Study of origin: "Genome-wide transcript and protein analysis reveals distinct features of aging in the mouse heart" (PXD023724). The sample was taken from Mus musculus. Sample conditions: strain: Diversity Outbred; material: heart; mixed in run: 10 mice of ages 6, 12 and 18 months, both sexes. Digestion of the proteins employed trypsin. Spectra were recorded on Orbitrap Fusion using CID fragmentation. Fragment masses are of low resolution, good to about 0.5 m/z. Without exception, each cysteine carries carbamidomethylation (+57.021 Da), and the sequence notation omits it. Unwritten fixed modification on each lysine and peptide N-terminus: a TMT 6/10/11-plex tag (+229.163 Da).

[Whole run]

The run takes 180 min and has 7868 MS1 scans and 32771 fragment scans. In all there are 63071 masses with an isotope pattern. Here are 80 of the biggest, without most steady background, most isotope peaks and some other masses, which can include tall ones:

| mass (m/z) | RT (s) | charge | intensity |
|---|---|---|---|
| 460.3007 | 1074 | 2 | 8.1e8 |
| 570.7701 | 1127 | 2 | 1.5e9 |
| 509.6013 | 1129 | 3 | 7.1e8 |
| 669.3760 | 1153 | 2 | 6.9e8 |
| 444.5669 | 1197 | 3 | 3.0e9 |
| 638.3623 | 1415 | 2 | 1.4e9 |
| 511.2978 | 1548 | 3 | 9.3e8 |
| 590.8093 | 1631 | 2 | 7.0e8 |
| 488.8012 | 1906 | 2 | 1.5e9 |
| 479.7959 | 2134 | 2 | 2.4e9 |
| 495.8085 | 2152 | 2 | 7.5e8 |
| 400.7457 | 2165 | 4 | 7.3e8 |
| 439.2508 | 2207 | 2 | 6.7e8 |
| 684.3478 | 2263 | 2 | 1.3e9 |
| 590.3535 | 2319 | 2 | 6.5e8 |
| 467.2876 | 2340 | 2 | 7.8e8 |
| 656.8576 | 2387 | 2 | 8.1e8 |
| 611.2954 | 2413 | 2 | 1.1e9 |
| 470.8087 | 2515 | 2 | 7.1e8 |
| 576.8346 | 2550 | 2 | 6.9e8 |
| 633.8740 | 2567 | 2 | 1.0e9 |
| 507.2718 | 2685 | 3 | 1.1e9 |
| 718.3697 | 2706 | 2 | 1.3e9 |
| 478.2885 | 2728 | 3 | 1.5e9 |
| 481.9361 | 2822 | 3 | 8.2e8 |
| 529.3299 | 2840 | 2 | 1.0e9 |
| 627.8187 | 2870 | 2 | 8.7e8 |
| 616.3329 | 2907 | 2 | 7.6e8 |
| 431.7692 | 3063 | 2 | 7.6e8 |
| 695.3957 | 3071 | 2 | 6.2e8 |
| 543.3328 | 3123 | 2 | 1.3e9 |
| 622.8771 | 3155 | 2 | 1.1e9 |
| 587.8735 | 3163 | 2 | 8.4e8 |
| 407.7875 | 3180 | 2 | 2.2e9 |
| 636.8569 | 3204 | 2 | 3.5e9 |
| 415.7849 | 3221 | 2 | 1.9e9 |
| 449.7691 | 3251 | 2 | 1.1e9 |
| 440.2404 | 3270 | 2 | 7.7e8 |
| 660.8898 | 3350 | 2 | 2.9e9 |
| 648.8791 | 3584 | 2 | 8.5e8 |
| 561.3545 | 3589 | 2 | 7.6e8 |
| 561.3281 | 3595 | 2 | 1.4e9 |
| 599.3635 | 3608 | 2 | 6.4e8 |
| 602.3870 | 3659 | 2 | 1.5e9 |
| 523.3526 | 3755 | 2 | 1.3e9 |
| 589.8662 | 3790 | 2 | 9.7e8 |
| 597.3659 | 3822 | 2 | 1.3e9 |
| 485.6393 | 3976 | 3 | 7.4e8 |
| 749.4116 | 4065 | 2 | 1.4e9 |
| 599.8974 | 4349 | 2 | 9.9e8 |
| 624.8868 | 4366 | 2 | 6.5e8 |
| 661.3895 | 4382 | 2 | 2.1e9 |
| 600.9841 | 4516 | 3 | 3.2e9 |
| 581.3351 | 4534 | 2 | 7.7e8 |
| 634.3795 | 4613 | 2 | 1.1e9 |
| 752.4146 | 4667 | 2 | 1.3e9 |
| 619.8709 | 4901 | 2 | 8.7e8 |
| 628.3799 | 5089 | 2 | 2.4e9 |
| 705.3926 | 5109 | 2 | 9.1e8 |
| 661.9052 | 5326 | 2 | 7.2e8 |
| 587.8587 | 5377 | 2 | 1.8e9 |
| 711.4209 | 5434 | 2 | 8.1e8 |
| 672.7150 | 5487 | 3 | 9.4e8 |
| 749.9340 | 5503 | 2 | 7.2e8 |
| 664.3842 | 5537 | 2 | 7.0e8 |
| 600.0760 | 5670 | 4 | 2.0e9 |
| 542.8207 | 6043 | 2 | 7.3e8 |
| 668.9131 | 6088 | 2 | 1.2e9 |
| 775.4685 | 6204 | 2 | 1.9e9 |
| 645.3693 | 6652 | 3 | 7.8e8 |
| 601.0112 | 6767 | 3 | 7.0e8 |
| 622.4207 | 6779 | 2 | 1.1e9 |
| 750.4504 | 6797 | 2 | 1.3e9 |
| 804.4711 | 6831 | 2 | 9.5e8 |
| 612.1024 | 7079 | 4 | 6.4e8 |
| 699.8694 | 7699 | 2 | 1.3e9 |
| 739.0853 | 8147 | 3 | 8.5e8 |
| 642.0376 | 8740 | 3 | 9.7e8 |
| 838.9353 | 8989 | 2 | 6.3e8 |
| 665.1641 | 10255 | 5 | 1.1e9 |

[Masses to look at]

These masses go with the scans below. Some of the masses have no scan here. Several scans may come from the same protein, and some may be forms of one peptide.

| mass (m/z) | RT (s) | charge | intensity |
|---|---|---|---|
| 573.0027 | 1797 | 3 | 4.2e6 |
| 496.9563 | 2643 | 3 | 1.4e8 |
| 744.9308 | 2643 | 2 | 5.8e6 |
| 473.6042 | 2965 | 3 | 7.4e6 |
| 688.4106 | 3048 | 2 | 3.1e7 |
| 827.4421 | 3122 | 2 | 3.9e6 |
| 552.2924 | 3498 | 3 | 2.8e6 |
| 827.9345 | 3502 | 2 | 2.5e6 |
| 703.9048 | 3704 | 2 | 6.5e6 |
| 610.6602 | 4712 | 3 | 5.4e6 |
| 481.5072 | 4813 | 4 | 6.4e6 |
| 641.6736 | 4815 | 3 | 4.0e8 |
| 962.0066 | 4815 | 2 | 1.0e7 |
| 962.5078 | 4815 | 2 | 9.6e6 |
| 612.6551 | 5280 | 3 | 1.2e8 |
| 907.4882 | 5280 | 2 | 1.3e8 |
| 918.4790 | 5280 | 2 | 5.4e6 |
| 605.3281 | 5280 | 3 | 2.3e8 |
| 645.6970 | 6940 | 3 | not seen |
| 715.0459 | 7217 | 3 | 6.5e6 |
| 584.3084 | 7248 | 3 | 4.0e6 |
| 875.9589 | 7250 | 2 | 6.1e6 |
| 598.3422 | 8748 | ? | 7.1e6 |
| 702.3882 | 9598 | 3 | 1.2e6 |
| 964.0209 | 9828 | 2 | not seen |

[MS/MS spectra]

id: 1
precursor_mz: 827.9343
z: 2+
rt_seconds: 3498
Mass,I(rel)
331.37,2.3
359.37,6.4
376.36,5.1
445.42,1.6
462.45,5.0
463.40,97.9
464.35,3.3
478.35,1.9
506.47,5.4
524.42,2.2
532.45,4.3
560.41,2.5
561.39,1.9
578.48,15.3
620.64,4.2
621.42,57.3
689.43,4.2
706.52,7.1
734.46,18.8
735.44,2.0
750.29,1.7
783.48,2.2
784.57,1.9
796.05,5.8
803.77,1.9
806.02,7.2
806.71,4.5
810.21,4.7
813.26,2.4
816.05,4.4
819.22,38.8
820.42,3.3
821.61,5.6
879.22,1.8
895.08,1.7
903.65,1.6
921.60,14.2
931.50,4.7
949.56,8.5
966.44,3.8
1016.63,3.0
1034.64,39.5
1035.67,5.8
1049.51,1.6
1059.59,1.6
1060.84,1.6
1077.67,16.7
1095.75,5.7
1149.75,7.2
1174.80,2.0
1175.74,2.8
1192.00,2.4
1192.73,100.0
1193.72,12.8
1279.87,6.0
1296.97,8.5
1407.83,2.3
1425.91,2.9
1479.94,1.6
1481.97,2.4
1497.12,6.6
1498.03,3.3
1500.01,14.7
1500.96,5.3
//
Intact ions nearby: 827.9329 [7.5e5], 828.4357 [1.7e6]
Best match: EFDISQQN(+0.98)SK
Assignment confidence: 99%
Source protein: Myosin-6 (Myh6, Q02566)
Peak identities: a(1) at 331.37, y(1) at 376.36, y(2)-H2O at 445.42, y(2) at 463.40, y(2) iso1 at 464.35, b(2) at 506.47, y(3)-H2O at 560.41, y(3) at 578.48, b(3) at 621.42, y(4)-NH3 at 689.43, b(4) at 734.46, b(4) iso1 at 735.44, prec-H2O++ at 819.22, b(5) at 821.61, y(6)-H2O at 903.65, y(6) at 921.60, b(6)-H2O at 931.50, b(6) at 949.56, y(7)-H2O at 1016.63, y(7) at 1034.64, y(7) iso1 at 1035.67, b(7) at 1077.67, y(8) at 1149.75, b(8)-H2O at 1174.80, b(8)-NH3 at 1175.74, b(8) at 1192.73, b(8) iso1 at 1193.72, y(9) at 1296.97

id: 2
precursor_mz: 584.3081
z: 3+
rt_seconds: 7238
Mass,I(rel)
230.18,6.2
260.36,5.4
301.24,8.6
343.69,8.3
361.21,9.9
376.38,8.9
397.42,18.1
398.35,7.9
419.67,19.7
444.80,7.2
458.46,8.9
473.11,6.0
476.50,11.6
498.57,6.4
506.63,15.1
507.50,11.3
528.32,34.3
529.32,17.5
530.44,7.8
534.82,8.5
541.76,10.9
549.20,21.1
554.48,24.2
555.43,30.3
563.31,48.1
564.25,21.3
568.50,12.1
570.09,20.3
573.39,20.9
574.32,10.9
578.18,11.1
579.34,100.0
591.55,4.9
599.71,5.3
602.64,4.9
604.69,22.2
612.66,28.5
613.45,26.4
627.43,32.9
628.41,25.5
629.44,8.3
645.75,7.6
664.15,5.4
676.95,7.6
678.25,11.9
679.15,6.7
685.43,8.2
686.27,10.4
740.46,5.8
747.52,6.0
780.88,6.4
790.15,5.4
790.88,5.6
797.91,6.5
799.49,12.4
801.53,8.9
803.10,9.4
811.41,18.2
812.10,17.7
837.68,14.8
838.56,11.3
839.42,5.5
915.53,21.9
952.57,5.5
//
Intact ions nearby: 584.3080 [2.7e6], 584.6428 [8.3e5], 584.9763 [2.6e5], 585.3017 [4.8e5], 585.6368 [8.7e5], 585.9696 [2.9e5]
Best match: APGVMDNPLVMHQL
Assignment confidence: 99%
Source protein: Myosin-6 (Myh6, Q02566)
Peak identities: y(2) at 260.36, b(1) at 301.24, y(3) at 397.42, y(7)++ at 419.67, y(8)++ at 476.50, b(8)++ at 506.63, y(4) at 528.32, b(4) at 554.48, y(10)++ at 599.71, b(10)++ at 612.66, y(5) at 627.43, b(11)++ at 678.25, b(5) at 685.43, y(6) at 740.46, b(13)-H2O++ at 801.53, y(7) at 837.68

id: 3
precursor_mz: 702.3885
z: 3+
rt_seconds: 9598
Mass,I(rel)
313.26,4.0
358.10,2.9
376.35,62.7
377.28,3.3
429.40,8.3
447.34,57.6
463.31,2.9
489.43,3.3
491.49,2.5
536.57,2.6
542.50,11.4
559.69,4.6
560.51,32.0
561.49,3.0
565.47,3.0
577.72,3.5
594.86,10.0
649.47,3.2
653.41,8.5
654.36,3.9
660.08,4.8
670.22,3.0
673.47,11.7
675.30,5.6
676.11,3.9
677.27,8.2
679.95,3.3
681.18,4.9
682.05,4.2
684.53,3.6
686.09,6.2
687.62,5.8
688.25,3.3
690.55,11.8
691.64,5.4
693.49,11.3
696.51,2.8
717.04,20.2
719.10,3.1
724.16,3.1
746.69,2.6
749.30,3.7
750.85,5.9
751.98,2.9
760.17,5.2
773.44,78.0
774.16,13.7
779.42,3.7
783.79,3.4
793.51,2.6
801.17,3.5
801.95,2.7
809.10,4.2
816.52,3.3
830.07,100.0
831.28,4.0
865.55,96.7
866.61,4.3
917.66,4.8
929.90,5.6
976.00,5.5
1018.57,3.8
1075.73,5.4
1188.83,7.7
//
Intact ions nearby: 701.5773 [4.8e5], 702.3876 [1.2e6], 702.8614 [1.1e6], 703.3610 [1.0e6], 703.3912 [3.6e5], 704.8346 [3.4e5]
Best match: NLTEEMAGLDEIIAK
Assignment confidence: 99%
Source protein: Myosin-6 (Myh6, Q02566)
Peak identities: y(1) at 376.35, y(1) iso1 at 377.28, a(2) or y(2)-H2O at 429.40, y(2) at 447.34, y(3)-H2O at 542.50, y(3) at 560.51, y(3) iso1 at 561.49, b(9)++ at 594.86, y(4) at 673.47, b(4) at 687.62, b(11)++ at 717.04, b(12)++ at 773.44, b(5) at 816.52, b(13)++ at 830.07, b(14)++ at 865.55, y(6) at 917.66, b(7) at 1018.57, b(8) at 1075.73, b(9) at 1188.83

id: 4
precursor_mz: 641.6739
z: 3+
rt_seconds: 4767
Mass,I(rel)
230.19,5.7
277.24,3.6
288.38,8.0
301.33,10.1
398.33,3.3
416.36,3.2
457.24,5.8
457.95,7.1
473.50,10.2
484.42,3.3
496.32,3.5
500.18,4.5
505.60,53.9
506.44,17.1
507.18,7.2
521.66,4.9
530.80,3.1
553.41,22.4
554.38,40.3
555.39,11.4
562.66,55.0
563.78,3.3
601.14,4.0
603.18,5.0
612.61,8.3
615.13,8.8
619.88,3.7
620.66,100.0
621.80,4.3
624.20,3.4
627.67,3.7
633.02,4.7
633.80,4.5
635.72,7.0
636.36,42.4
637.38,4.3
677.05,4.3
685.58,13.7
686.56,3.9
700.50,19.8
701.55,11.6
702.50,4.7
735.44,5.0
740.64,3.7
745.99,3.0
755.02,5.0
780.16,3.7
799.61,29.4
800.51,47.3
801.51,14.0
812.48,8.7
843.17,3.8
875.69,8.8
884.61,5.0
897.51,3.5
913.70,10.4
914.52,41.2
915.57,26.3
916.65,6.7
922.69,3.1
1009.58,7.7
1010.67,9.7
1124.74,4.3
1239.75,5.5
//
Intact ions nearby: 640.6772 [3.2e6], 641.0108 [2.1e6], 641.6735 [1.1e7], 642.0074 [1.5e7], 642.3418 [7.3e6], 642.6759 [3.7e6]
Relative to scan 2, the neutral mass is about 172.10 Da heavier. Recurring here: scan 2's b(1), b(4) and b(10)++. Moved by the same mass, divided by the ion's charge: that scan's y(4) to 700.50 (y(5) here), y(5) to 799.61 (y(6) here), y(7) to 1009.58 (y(8) here), y(7)++ to 505.60 (y(8)++ here), y(8)++ to 562.66 (y(9)++ here).
Best match: APGVMDNPLVM(+15.99)HQLR
Assignment confidence: 99%
Source protein: Myosin-6 (Myh6, Q02566)
Peak identities: y(4)++ at 277.24, y(2) at 288.38, b(1) at 301.33, y(3) at 416.36, y(8)++ at 505.60, y(4) at 553.41, b(4) at 554.38, b(4) iso1 at 555.39, y(9)++ at 562.66, b(10)++ at 612.61, y(10)++ at 619.88, y(11)++ or b(5) at 685.58, y(5) at 700.50, y(5) iso1 at 701.55, y(6) at 799.61, b(6) at 800.51, b(6) iso1 at 801.51, b(7)-NH3 at 897.51, b(7) at 914.52, b(7) iso1 at 915.57, y(8) at 1009.58, b(9) at 1124.74

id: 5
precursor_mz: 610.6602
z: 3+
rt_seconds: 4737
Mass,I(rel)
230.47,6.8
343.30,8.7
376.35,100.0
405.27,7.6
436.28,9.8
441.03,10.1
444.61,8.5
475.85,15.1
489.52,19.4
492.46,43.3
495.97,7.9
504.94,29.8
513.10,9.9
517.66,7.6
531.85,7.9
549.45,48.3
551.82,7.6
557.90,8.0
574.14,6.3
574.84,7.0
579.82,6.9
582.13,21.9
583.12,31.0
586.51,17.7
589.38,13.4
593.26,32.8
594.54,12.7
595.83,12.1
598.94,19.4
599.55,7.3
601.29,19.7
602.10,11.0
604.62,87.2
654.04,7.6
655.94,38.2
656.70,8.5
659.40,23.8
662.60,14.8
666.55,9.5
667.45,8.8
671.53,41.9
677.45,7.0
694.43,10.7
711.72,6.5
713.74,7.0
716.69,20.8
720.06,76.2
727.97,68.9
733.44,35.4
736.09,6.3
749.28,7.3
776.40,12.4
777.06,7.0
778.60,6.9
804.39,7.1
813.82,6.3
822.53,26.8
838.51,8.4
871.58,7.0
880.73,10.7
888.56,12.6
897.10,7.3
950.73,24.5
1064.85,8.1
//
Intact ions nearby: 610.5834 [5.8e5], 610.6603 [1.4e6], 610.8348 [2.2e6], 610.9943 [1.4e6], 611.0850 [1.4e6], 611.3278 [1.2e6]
Best match: LSYTQQM(+15.99)EDLK
Assignment confidence: 99%
Source protein: Myosin-6 (Myh6, Q02566)
Peak identities: b(1) at 343.30, y(1) at 376.35, y(5)++ at 441.03, b(6)++ at 475.85, y(2) at 489.52, y(6)-H2O++ at 495.97, y(6)++ at 504.94, b(7)++ at 549.45, y(3)-H2O at 586.51, b(3) at 593.26, y(3) at 604.62, b(9)-H2O++ at 662.60, a(4) at 666.55, b(9)++ at 671.53, b(4) at 694.43, b(10)++ at 727.97, y(4) at 733.44, b(5) at 822.53, b(6) at 950.73

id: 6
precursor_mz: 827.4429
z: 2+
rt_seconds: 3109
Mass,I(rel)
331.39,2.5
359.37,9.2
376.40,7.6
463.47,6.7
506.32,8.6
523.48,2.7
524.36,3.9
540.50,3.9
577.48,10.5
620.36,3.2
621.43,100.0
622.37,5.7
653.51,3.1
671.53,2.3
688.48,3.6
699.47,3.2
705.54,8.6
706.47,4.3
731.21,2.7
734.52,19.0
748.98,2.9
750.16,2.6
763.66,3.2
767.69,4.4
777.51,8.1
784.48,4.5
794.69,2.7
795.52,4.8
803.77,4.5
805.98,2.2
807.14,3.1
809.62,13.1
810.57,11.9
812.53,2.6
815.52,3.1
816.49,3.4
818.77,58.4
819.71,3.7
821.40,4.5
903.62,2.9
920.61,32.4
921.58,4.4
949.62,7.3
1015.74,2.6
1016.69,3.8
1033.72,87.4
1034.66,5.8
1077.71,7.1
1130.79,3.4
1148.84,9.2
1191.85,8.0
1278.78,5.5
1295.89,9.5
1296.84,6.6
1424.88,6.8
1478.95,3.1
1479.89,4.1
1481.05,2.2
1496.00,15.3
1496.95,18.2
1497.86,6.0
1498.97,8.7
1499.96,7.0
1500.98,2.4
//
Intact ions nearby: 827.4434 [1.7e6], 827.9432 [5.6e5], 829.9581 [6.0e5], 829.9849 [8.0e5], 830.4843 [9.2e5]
Compared with scan 1, the neutral mass is about 0.98 Da lighter. Shared peaks include that scan's b(2), b(3), b(4), b(6), b(7), y(1) and y(2).
Best match: EFDISQQNSK
Assignment confidence: 99%
Source protein: Myosin-6 (Myh6, Q02566)
Peak identities: a(1) at 331.39, b(1) at 359.37, y(1) at 376.40, y(2) at 463.47, b(2) at 506.32, y(3) at 577.48, b(3) at 621.43, b(3) iso1 at 622.37, y(4)-NH3 at 688.48, y(4) at 705.54, b(4) at 734.52, y(5)-H2O at 815.52, y(5)-NH3 at 816.49, prec-H2O++ at 818.77, y(6)-NH3 at 903.62, y(6) at 920.61, b(6) at 949.62, y(7)-H2O at 1015.74, y(7)-NH3 at 1016.69, y(7) at 1033.72, y(7) iso1 at 1034.66, b(7) at 1077.71, y(8)-H2O at 1130.79, y(8) at 1148.84, b(8) at 1191.85, y(9) at 1295.89, y(9) iso1 at 1296.84

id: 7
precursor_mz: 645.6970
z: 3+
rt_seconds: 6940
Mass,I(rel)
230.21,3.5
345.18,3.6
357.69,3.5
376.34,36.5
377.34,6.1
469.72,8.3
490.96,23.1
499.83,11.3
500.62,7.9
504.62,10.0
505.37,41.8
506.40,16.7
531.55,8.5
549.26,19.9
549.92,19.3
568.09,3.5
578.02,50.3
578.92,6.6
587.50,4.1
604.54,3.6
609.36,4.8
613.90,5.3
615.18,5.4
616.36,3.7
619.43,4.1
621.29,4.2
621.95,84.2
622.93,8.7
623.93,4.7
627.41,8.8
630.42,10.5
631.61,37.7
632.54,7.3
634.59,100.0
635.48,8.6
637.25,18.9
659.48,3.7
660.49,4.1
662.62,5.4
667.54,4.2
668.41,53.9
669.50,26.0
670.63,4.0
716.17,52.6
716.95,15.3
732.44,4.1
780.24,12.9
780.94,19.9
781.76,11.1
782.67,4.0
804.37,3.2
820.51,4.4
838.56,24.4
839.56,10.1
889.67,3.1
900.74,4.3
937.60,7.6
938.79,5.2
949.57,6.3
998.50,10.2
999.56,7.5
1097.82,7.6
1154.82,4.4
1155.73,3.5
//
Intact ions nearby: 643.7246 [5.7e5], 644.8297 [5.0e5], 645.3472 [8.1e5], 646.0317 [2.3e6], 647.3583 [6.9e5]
Best match: DPLNETVVGLYQ(+0.98)K
Assignment confidence: 99%
Source protein: Myosin-6 (Myh6, Q02566) (or a close relative)
Peak identities: b(1) at 345.18, y(1) at 376.34, y(1) iso1 at 377.34, y(6)++ at 469.72, b(7)-H2O++ at 490.96, b(7)++ at 499.83, y(2) at 505.37, y(2) iso1 at 506.40, b(8)++ at 549.26, b(9)++ at 578.02, b(10)++ at 634.59, y(3) at 668.41, b(11)++ at 716.17, y(5)-H2O at 820.51, y(5) at 838.56, y(5) iso1 at 839.56, y(6) at 937.60, y(6) iso1 at 938.79, b(7) at 998.50, b(7) iso1 at 999.56, b(9) at 1154.82, b(9) iso1 at 1155.73

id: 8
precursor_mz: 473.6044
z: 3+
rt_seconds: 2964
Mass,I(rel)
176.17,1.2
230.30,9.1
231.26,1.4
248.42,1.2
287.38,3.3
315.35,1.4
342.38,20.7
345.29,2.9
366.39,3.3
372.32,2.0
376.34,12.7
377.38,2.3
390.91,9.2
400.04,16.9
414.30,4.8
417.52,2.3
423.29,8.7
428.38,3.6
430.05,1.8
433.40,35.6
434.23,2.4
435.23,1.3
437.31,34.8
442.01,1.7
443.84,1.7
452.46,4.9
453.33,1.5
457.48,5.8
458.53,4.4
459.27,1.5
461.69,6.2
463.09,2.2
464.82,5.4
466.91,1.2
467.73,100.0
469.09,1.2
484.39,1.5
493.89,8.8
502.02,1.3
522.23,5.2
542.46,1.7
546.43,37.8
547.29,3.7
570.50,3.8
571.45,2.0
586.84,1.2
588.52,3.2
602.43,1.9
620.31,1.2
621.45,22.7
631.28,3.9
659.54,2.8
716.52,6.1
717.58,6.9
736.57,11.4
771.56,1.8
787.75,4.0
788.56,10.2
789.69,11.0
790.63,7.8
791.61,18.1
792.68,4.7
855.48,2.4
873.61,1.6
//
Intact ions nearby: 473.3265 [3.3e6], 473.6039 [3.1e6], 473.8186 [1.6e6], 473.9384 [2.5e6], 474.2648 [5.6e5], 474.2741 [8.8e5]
Best match: LYDN(+0.98)HLGK
Assignment confidence: 99%
Source protein: Myosin-6 (Myh6, Q02566) (or a close relative)
Peak identities: y(4)++ at 342.38, y(1) at 376.34, y(1) iso1 at 377.38, y(5)++ at 400.04, y(2) at 433.40, y(2) iso1 at 434.23, b(5)++ at 437.31, y(6)++ at 457.48, prec-H2O+++ at 467.73, b(6)++ at 493.89, y(3) at 546.43, y(3) iso1 at 547.29, b(3) at 621.45, b(4) at 736.57, b(5)-H2O at 855.48

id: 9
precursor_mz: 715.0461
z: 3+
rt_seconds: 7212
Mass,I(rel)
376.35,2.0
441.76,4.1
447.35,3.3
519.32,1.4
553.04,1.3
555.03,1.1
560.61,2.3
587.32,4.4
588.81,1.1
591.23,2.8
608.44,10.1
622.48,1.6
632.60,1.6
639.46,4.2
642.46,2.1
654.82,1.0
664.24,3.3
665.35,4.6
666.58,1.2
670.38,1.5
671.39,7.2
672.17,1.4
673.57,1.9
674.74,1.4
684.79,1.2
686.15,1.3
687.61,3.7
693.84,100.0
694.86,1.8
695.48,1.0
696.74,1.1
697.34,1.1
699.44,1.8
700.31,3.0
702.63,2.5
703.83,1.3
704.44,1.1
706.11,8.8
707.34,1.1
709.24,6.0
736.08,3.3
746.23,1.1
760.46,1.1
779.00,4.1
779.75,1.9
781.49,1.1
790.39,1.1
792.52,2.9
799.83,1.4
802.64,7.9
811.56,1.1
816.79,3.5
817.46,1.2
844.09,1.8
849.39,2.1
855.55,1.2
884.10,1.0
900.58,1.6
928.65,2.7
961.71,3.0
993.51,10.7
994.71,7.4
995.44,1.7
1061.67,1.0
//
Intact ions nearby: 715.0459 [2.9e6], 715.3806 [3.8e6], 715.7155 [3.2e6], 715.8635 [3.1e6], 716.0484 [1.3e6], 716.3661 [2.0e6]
Best match: NLTEEM(+15.99)AGLDEIIAK and a sodium ion in place of a proton (+21.982 Da), position not fixed by the fragments
Assignment confidence: 40%
Source protein: Myosin-6 (Myh6, Q02566), if the peptide is right
Peak identities: y(1) at 376.35, y(2) at 447.35, y(3) at 560.61, y(9)++ at 591.23, b(4) at 687.61, b(11)++ at 736.08, b(12)++ at 792.52, y(5) at 802.64, b(5) at 816.79

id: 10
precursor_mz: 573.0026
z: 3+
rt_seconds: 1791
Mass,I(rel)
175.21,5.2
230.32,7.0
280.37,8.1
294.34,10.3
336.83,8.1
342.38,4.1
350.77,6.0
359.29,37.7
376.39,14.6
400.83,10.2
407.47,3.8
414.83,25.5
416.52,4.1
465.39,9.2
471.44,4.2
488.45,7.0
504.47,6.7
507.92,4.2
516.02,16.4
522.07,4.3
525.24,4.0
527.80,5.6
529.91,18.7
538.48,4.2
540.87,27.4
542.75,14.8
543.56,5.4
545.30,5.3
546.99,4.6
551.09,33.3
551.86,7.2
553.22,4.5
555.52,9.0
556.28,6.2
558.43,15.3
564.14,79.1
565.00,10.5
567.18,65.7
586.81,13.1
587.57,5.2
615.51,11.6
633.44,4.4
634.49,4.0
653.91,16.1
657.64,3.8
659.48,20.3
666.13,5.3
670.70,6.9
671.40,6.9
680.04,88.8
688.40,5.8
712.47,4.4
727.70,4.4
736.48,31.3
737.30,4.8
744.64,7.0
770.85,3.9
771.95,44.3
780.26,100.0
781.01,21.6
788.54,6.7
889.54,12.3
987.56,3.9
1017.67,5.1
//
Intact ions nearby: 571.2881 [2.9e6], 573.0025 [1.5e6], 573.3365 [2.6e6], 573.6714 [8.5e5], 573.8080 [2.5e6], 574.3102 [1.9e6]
Best match: KLQTENGELAR
Assignment confidence: 99%
Source protein: Myosin-6 (Myh6, Q02566)
Peak identities: y(1) at 175.21, b(1)++ at 294.34, y(3) at 359.29, b(3)++ at 414.83, b(4)++ at 465.39, y(4) at 488.45, b(5)++ at 529.91, y(5) at 545.30, prec-H2O+++ at 567.18, b(6)++ at 586.81, b(7)++ at 615.51, y(6) at 659.48, b(8)++ at 680.04, b(9)++ at 736.48, b(10)++ at 771.95, y(7) at 788.54, y(8) at 889.54, y(9) at 1017.67

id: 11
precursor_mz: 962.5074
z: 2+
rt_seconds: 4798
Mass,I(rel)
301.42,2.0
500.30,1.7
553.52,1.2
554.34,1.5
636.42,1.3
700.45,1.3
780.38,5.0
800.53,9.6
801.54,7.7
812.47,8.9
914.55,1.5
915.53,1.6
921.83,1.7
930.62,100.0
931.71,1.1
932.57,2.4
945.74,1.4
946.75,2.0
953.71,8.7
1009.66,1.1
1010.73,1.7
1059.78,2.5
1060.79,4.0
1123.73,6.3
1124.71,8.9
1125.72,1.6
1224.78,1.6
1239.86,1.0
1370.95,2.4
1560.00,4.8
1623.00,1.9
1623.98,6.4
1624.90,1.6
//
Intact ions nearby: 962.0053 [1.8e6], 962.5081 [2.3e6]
Best match: APGVMDNPLVM(+15.99)HQLR at M+1
Assignment confidence: 95%
Source protein: Myosin-6 (Myh6, Q02566)
Peak identities: b(1) at 301.42, y(4) at 553.52, y(5) at 700.45, b(6) at 800.53, b(7) at 914.55, y(9) at 1123.73, b(9) at 1124.71, b(9) iso1 at 1125.72, b(11) at 1370.95

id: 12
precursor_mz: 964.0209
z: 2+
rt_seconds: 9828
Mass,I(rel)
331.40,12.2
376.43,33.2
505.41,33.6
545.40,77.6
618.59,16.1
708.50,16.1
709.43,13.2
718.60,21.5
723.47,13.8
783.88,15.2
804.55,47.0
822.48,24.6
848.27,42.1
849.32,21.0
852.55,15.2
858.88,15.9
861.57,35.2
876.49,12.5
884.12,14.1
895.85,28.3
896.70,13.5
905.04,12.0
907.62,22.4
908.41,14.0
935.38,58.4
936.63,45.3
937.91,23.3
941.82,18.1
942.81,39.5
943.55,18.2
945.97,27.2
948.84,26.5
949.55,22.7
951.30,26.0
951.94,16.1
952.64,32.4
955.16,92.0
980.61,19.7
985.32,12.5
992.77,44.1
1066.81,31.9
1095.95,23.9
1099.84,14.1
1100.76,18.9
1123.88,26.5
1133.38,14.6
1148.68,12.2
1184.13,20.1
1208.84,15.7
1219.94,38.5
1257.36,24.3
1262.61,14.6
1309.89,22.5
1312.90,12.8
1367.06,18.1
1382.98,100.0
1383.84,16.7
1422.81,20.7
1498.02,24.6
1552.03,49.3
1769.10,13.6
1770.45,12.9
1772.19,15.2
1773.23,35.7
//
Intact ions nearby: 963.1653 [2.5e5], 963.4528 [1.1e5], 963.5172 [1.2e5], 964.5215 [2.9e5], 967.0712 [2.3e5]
Best match: TVDYNIMGWLEK
Assignment confidence: 99%
Source protein: Myosin-6 (Myh6, Q02566)
Peak identities: b(1) at 331.40, y(1) at 376.43, y(2) at 505.41, b(3) at 545.40, y(3) at 618.59, b(4) at 708.50, y(4) or b(5)-H2O at 804.55, b(5) at 822.48, y(5) at 861.57, prec-H2O++ at 955.16, y(6) at 992.77, b(7) at 1066.81, b(8) at 1123.88, y(8) at 1219.94, b(9) at 1309.89, y(9) at 1382.98, y(9) iso1 at 1383.84, b(10) at 1422.81, y(10) at 1498.02, b(11) at 1552.03

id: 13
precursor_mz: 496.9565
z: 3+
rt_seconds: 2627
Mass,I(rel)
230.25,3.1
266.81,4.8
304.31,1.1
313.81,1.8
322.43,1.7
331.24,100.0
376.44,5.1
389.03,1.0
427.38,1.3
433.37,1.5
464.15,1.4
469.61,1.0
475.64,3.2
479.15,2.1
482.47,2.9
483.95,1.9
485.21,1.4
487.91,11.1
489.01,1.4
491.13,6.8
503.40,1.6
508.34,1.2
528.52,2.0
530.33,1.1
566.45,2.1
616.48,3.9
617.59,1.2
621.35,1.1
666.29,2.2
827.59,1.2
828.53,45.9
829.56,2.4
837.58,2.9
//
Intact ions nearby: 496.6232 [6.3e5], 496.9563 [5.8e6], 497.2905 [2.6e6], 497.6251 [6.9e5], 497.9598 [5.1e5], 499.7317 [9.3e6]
Best match: CIIPN(+0.98)ERK
Assignment confidence: 99%
Source protein: Myosin-6 (Myh6, Q02566)
Peak identities: y(2)++ at 266.81, y(3)++ at 331.24, y(1) at 376.44, prec-H2O+++ at 491.13, b(3) at 616.48, b(3) iso1 at 617.59, b(5) at 828.53, b(5) iso1 at 829.56

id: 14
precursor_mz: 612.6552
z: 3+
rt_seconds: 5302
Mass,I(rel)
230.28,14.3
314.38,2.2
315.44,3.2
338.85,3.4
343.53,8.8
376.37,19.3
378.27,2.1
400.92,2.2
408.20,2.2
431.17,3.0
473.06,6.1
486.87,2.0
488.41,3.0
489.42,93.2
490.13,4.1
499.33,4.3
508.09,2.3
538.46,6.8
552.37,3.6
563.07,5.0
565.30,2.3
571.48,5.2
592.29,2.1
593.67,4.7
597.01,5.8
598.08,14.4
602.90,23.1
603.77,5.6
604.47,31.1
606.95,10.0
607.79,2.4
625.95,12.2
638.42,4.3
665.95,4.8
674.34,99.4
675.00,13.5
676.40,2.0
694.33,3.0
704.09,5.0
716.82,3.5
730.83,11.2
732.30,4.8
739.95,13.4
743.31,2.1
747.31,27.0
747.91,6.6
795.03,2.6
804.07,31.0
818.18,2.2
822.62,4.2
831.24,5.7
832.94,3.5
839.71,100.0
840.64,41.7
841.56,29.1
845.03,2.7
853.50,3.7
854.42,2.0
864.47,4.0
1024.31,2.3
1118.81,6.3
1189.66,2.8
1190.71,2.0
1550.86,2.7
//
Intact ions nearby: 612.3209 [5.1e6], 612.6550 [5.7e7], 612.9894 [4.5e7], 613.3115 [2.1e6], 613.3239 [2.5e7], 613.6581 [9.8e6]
Compared with scan 5, the neutral mass is about 5.98 Da heavier. Recurring here: that scan's b(1), b(4), b(5), y(1) and y(2). Shifted by that mass, divided by the ion's charge: that scan's b(9)++ to 674.34, b(10)++ to 730.83, y(6)++ to 508.09.
Best match: LSYTQQMEDLK, carrying a sodium ion in place of a proton (+21.982 Da) at an undetermined site
Assignment confidence: 90%
Source protein: Myosin-6 (Myh6, Q02566)
Peak identities: a(1) at 315.44, b(1) at 343.53, y(1) at 376.37, y(4)++ at 378.27, y(2) at 489.42, y(6)++ at 508.09, b(8)-H2O++ at 597.01, prec-H2O+++ at 606.95, b(9)++ at 674.34, b(4)-H2O at 676.40, b(4) at 694.33, y(9)++ at 704.09, b(10)++ at 730.83, y(10)++ at 747.31, b(5) at 822.62

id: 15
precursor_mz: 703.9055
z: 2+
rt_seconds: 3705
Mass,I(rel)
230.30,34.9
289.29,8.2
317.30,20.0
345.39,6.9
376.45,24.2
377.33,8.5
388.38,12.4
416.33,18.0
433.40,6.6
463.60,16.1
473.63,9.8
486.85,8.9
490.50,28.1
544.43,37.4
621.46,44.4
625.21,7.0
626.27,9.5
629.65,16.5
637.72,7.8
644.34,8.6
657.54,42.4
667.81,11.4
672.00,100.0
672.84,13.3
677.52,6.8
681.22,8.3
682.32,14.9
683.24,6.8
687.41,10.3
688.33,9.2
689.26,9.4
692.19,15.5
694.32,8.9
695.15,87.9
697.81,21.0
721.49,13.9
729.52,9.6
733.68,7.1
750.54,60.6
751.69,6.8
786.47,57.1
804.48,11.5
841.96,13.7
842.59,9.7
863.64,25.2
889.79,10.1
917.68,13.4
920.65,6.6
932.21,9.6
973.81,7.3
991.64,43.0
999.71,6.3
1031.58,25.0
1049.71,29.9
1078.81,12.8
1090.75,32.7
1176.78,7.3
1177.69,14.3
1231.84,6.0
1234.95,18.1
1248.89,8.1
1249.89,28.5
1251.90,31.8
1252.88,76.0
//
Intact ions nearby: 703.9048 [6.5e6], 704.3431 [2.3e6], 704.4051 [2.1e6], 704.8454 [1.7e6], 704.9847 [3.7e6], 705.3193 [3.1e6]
Best match: SVQIEMNK
Assignment confidence: 99%
Source protein: Myosin-6 (Myh6, Q02566) (or a close relative)
Peak identities: a(1) at 289.29, b(1) at 317.30, y(1) at 376.45, y(1) iso1 at 377.33, a(2) at 388.38, b(2) at 416.33, y(2) at 490.50, b(3) at 544.43, y(3) at 621.46, b(4) at 657.54, prec-H2O++ at 695.15, y(4) at 750.54, y(4) iso1 at 751.69, b(5) at 786.47, y(5) at 863.64, b(6) at 917.68, y(6) at 991.64, b(7) at 1031.58, y(7) at 1090.75

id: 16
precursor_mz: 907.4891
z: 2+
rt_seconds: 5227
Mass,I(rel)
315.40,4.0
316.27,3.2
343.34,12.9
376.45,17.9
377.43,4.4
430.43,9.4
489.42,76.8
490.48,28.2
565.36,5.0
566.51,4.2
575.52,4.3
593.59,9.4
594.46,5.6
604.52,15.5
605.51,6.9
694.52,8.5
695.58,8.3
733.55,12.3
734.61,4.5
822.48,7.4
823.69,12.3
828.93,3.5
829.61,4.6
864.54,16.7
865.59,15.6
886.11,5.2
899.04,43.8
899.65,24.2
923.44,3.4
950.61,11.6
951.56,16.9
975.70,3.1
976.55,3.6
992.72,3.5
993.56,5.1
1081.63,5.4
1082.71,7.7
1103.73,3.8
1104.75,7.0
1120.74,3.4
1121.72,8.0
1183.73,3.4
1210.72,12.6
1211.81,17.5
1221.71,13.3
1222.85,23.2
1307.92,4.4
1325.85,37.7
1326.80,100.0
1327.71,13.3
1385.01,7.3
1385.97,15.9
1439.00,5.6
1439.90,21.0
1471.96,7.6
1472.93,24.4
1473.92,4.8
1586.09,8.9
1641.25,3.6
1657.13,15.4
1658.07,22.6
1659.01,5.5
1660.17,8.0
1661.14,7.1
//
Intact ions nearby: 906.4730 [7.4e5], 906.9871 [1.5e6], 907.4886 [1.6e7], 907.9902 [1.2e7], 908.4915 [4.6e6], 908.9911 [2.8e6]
Relative to scan 5, this peptide measures about 16.00 Da lighter. Shared peaks include that scan's b(3), b(4), b(5), b(6), y(1), y(2), y(3) and y(4).
Best match: LSYTQQMEDLK
Assignment confidence: 99%
Source protein: Myosin-6 (Myh6, Q02566)
Peak identities: a(1) at 315.40, b(1) at 343.34, y(1) at 376.45, y(1) iso1 at 377.43, b(2) at 430.43, y(2) at 489.42, y(2) iso1 at 490.48, a(3) at 565.36, b(3)-H2O at 575.52, b(3) at 593.59, y(3) at 604.52, y(3) iso1 at 605.51, b(4) at 694.52, y(4) at 733.55, y(4) iso1 at 734.61, b(5) at 822.48, y(5) at 864.54, b(6) at 950.61, y(6)-NH3 at 975.70, y(6) at 992.72, b(7) at 1081.63, y(7)-NH3 at 1103.73, y(7) at 1120.74, b(8) at 1210.72, y(8) at 1221.71, b(9) at 1325.85, b(10) at 1439.00, y(10) at 1471.96

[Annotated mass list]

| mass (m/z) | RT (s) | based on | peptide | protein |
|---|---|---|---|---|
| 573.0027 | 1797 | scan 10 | KLQTENGELAR | Myh6 |
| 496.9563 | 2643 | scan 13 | CIIPN(+0.98)ERK | Myh6 |
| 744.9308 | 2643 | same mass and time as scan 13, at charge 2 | CIIPN(+0.98)ERK | Myh6 |
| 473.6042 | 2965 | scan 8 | LYDN(+0.98)HLGK | Myh6 (or a close relative) |
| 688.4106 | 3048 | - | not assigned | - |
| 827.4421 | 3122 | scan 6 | EFDISQQNSK | Myh6 |
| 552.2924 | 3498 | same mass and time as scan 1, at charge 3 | EFDISQQN(+0.98)SK | Myh6 |
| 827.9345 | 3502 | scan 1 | EFDISQQN(+0.98)SK | Myh6 |
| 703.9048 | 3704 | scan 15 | SVQIEMNK | Myh6 (or a close relative) |
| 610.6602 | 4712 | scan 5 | LSYTQQM(+15.99)EDLK | Myh6 |
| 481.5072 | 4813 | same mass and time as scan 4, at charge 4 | APGVMDNPLVM(+15.99)HQLR | Myh6 |
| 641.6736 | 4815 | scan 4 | APGVMDNPLVM(+15.99)HQLR | Myh6 |
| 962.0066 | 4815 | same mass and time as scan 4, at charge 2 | APGVMDNPLVM(+15.99)HQLR | Myh6 |
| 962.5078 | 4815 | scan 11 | APGVMDNPLVM(+15.99)HQLR at M+1 | Myh6 |
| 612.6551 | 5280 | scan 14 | LSYTQQMEDLK with a sodium ion in place of a proton (+21.982 Da) (unlocalised) | Myh6 |
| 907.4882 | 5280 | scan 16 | LSYTQQMEDLK | Myh6 |
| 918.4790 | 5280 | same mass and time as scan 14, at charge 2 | LSYTQQMEDLK and a sodium ion in place of a proton (+21.982 Da), position not fixed by the fragments | Myh6 |
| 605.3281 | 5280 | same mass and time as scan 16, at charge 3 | LSYTQQMEDLK | Myh6 |
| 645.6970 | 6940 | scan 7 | DPLNETVVGLYQ(+0.98)K | Myh6 (or a close relative) |
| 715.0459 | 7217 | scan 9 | NLTEEM(+15.99)AGLDEIIAK with a sodium ion in place of a proton (+21.982 Da) (unlocalised) (only a guess) | Myh6, if the peptide is right |
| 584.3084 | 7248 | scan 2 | APGVMDNPLVMHQL | Myh6 |
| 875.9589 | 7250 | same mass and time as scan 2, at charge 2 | APGVMDNPLVMHQL | Myh6 |
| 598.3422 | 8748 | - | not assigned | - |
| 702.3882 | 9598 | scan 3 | NLTEEMAGLDEIIAK | Myh6 |
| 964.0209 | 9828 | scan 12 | TVDYNIMGWLEK | Myh6 |

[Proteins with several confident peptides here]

- Scans 1, 2, 3, 4, 5, 6, 7, 8, 10, 11, 12, 13, 14, 15 and 16: 11 peptides of Myosin-6 (Myh6, Q02566). These scans cover residues 553-560, 586-597, 600-612, 674-696, 979-993, 1086-1095, 1160-1167, 1281-1291 and 1308-1318 of its 1938 residues. 3 of the peptides could also come from a close relative. Scan 9 may belong here too.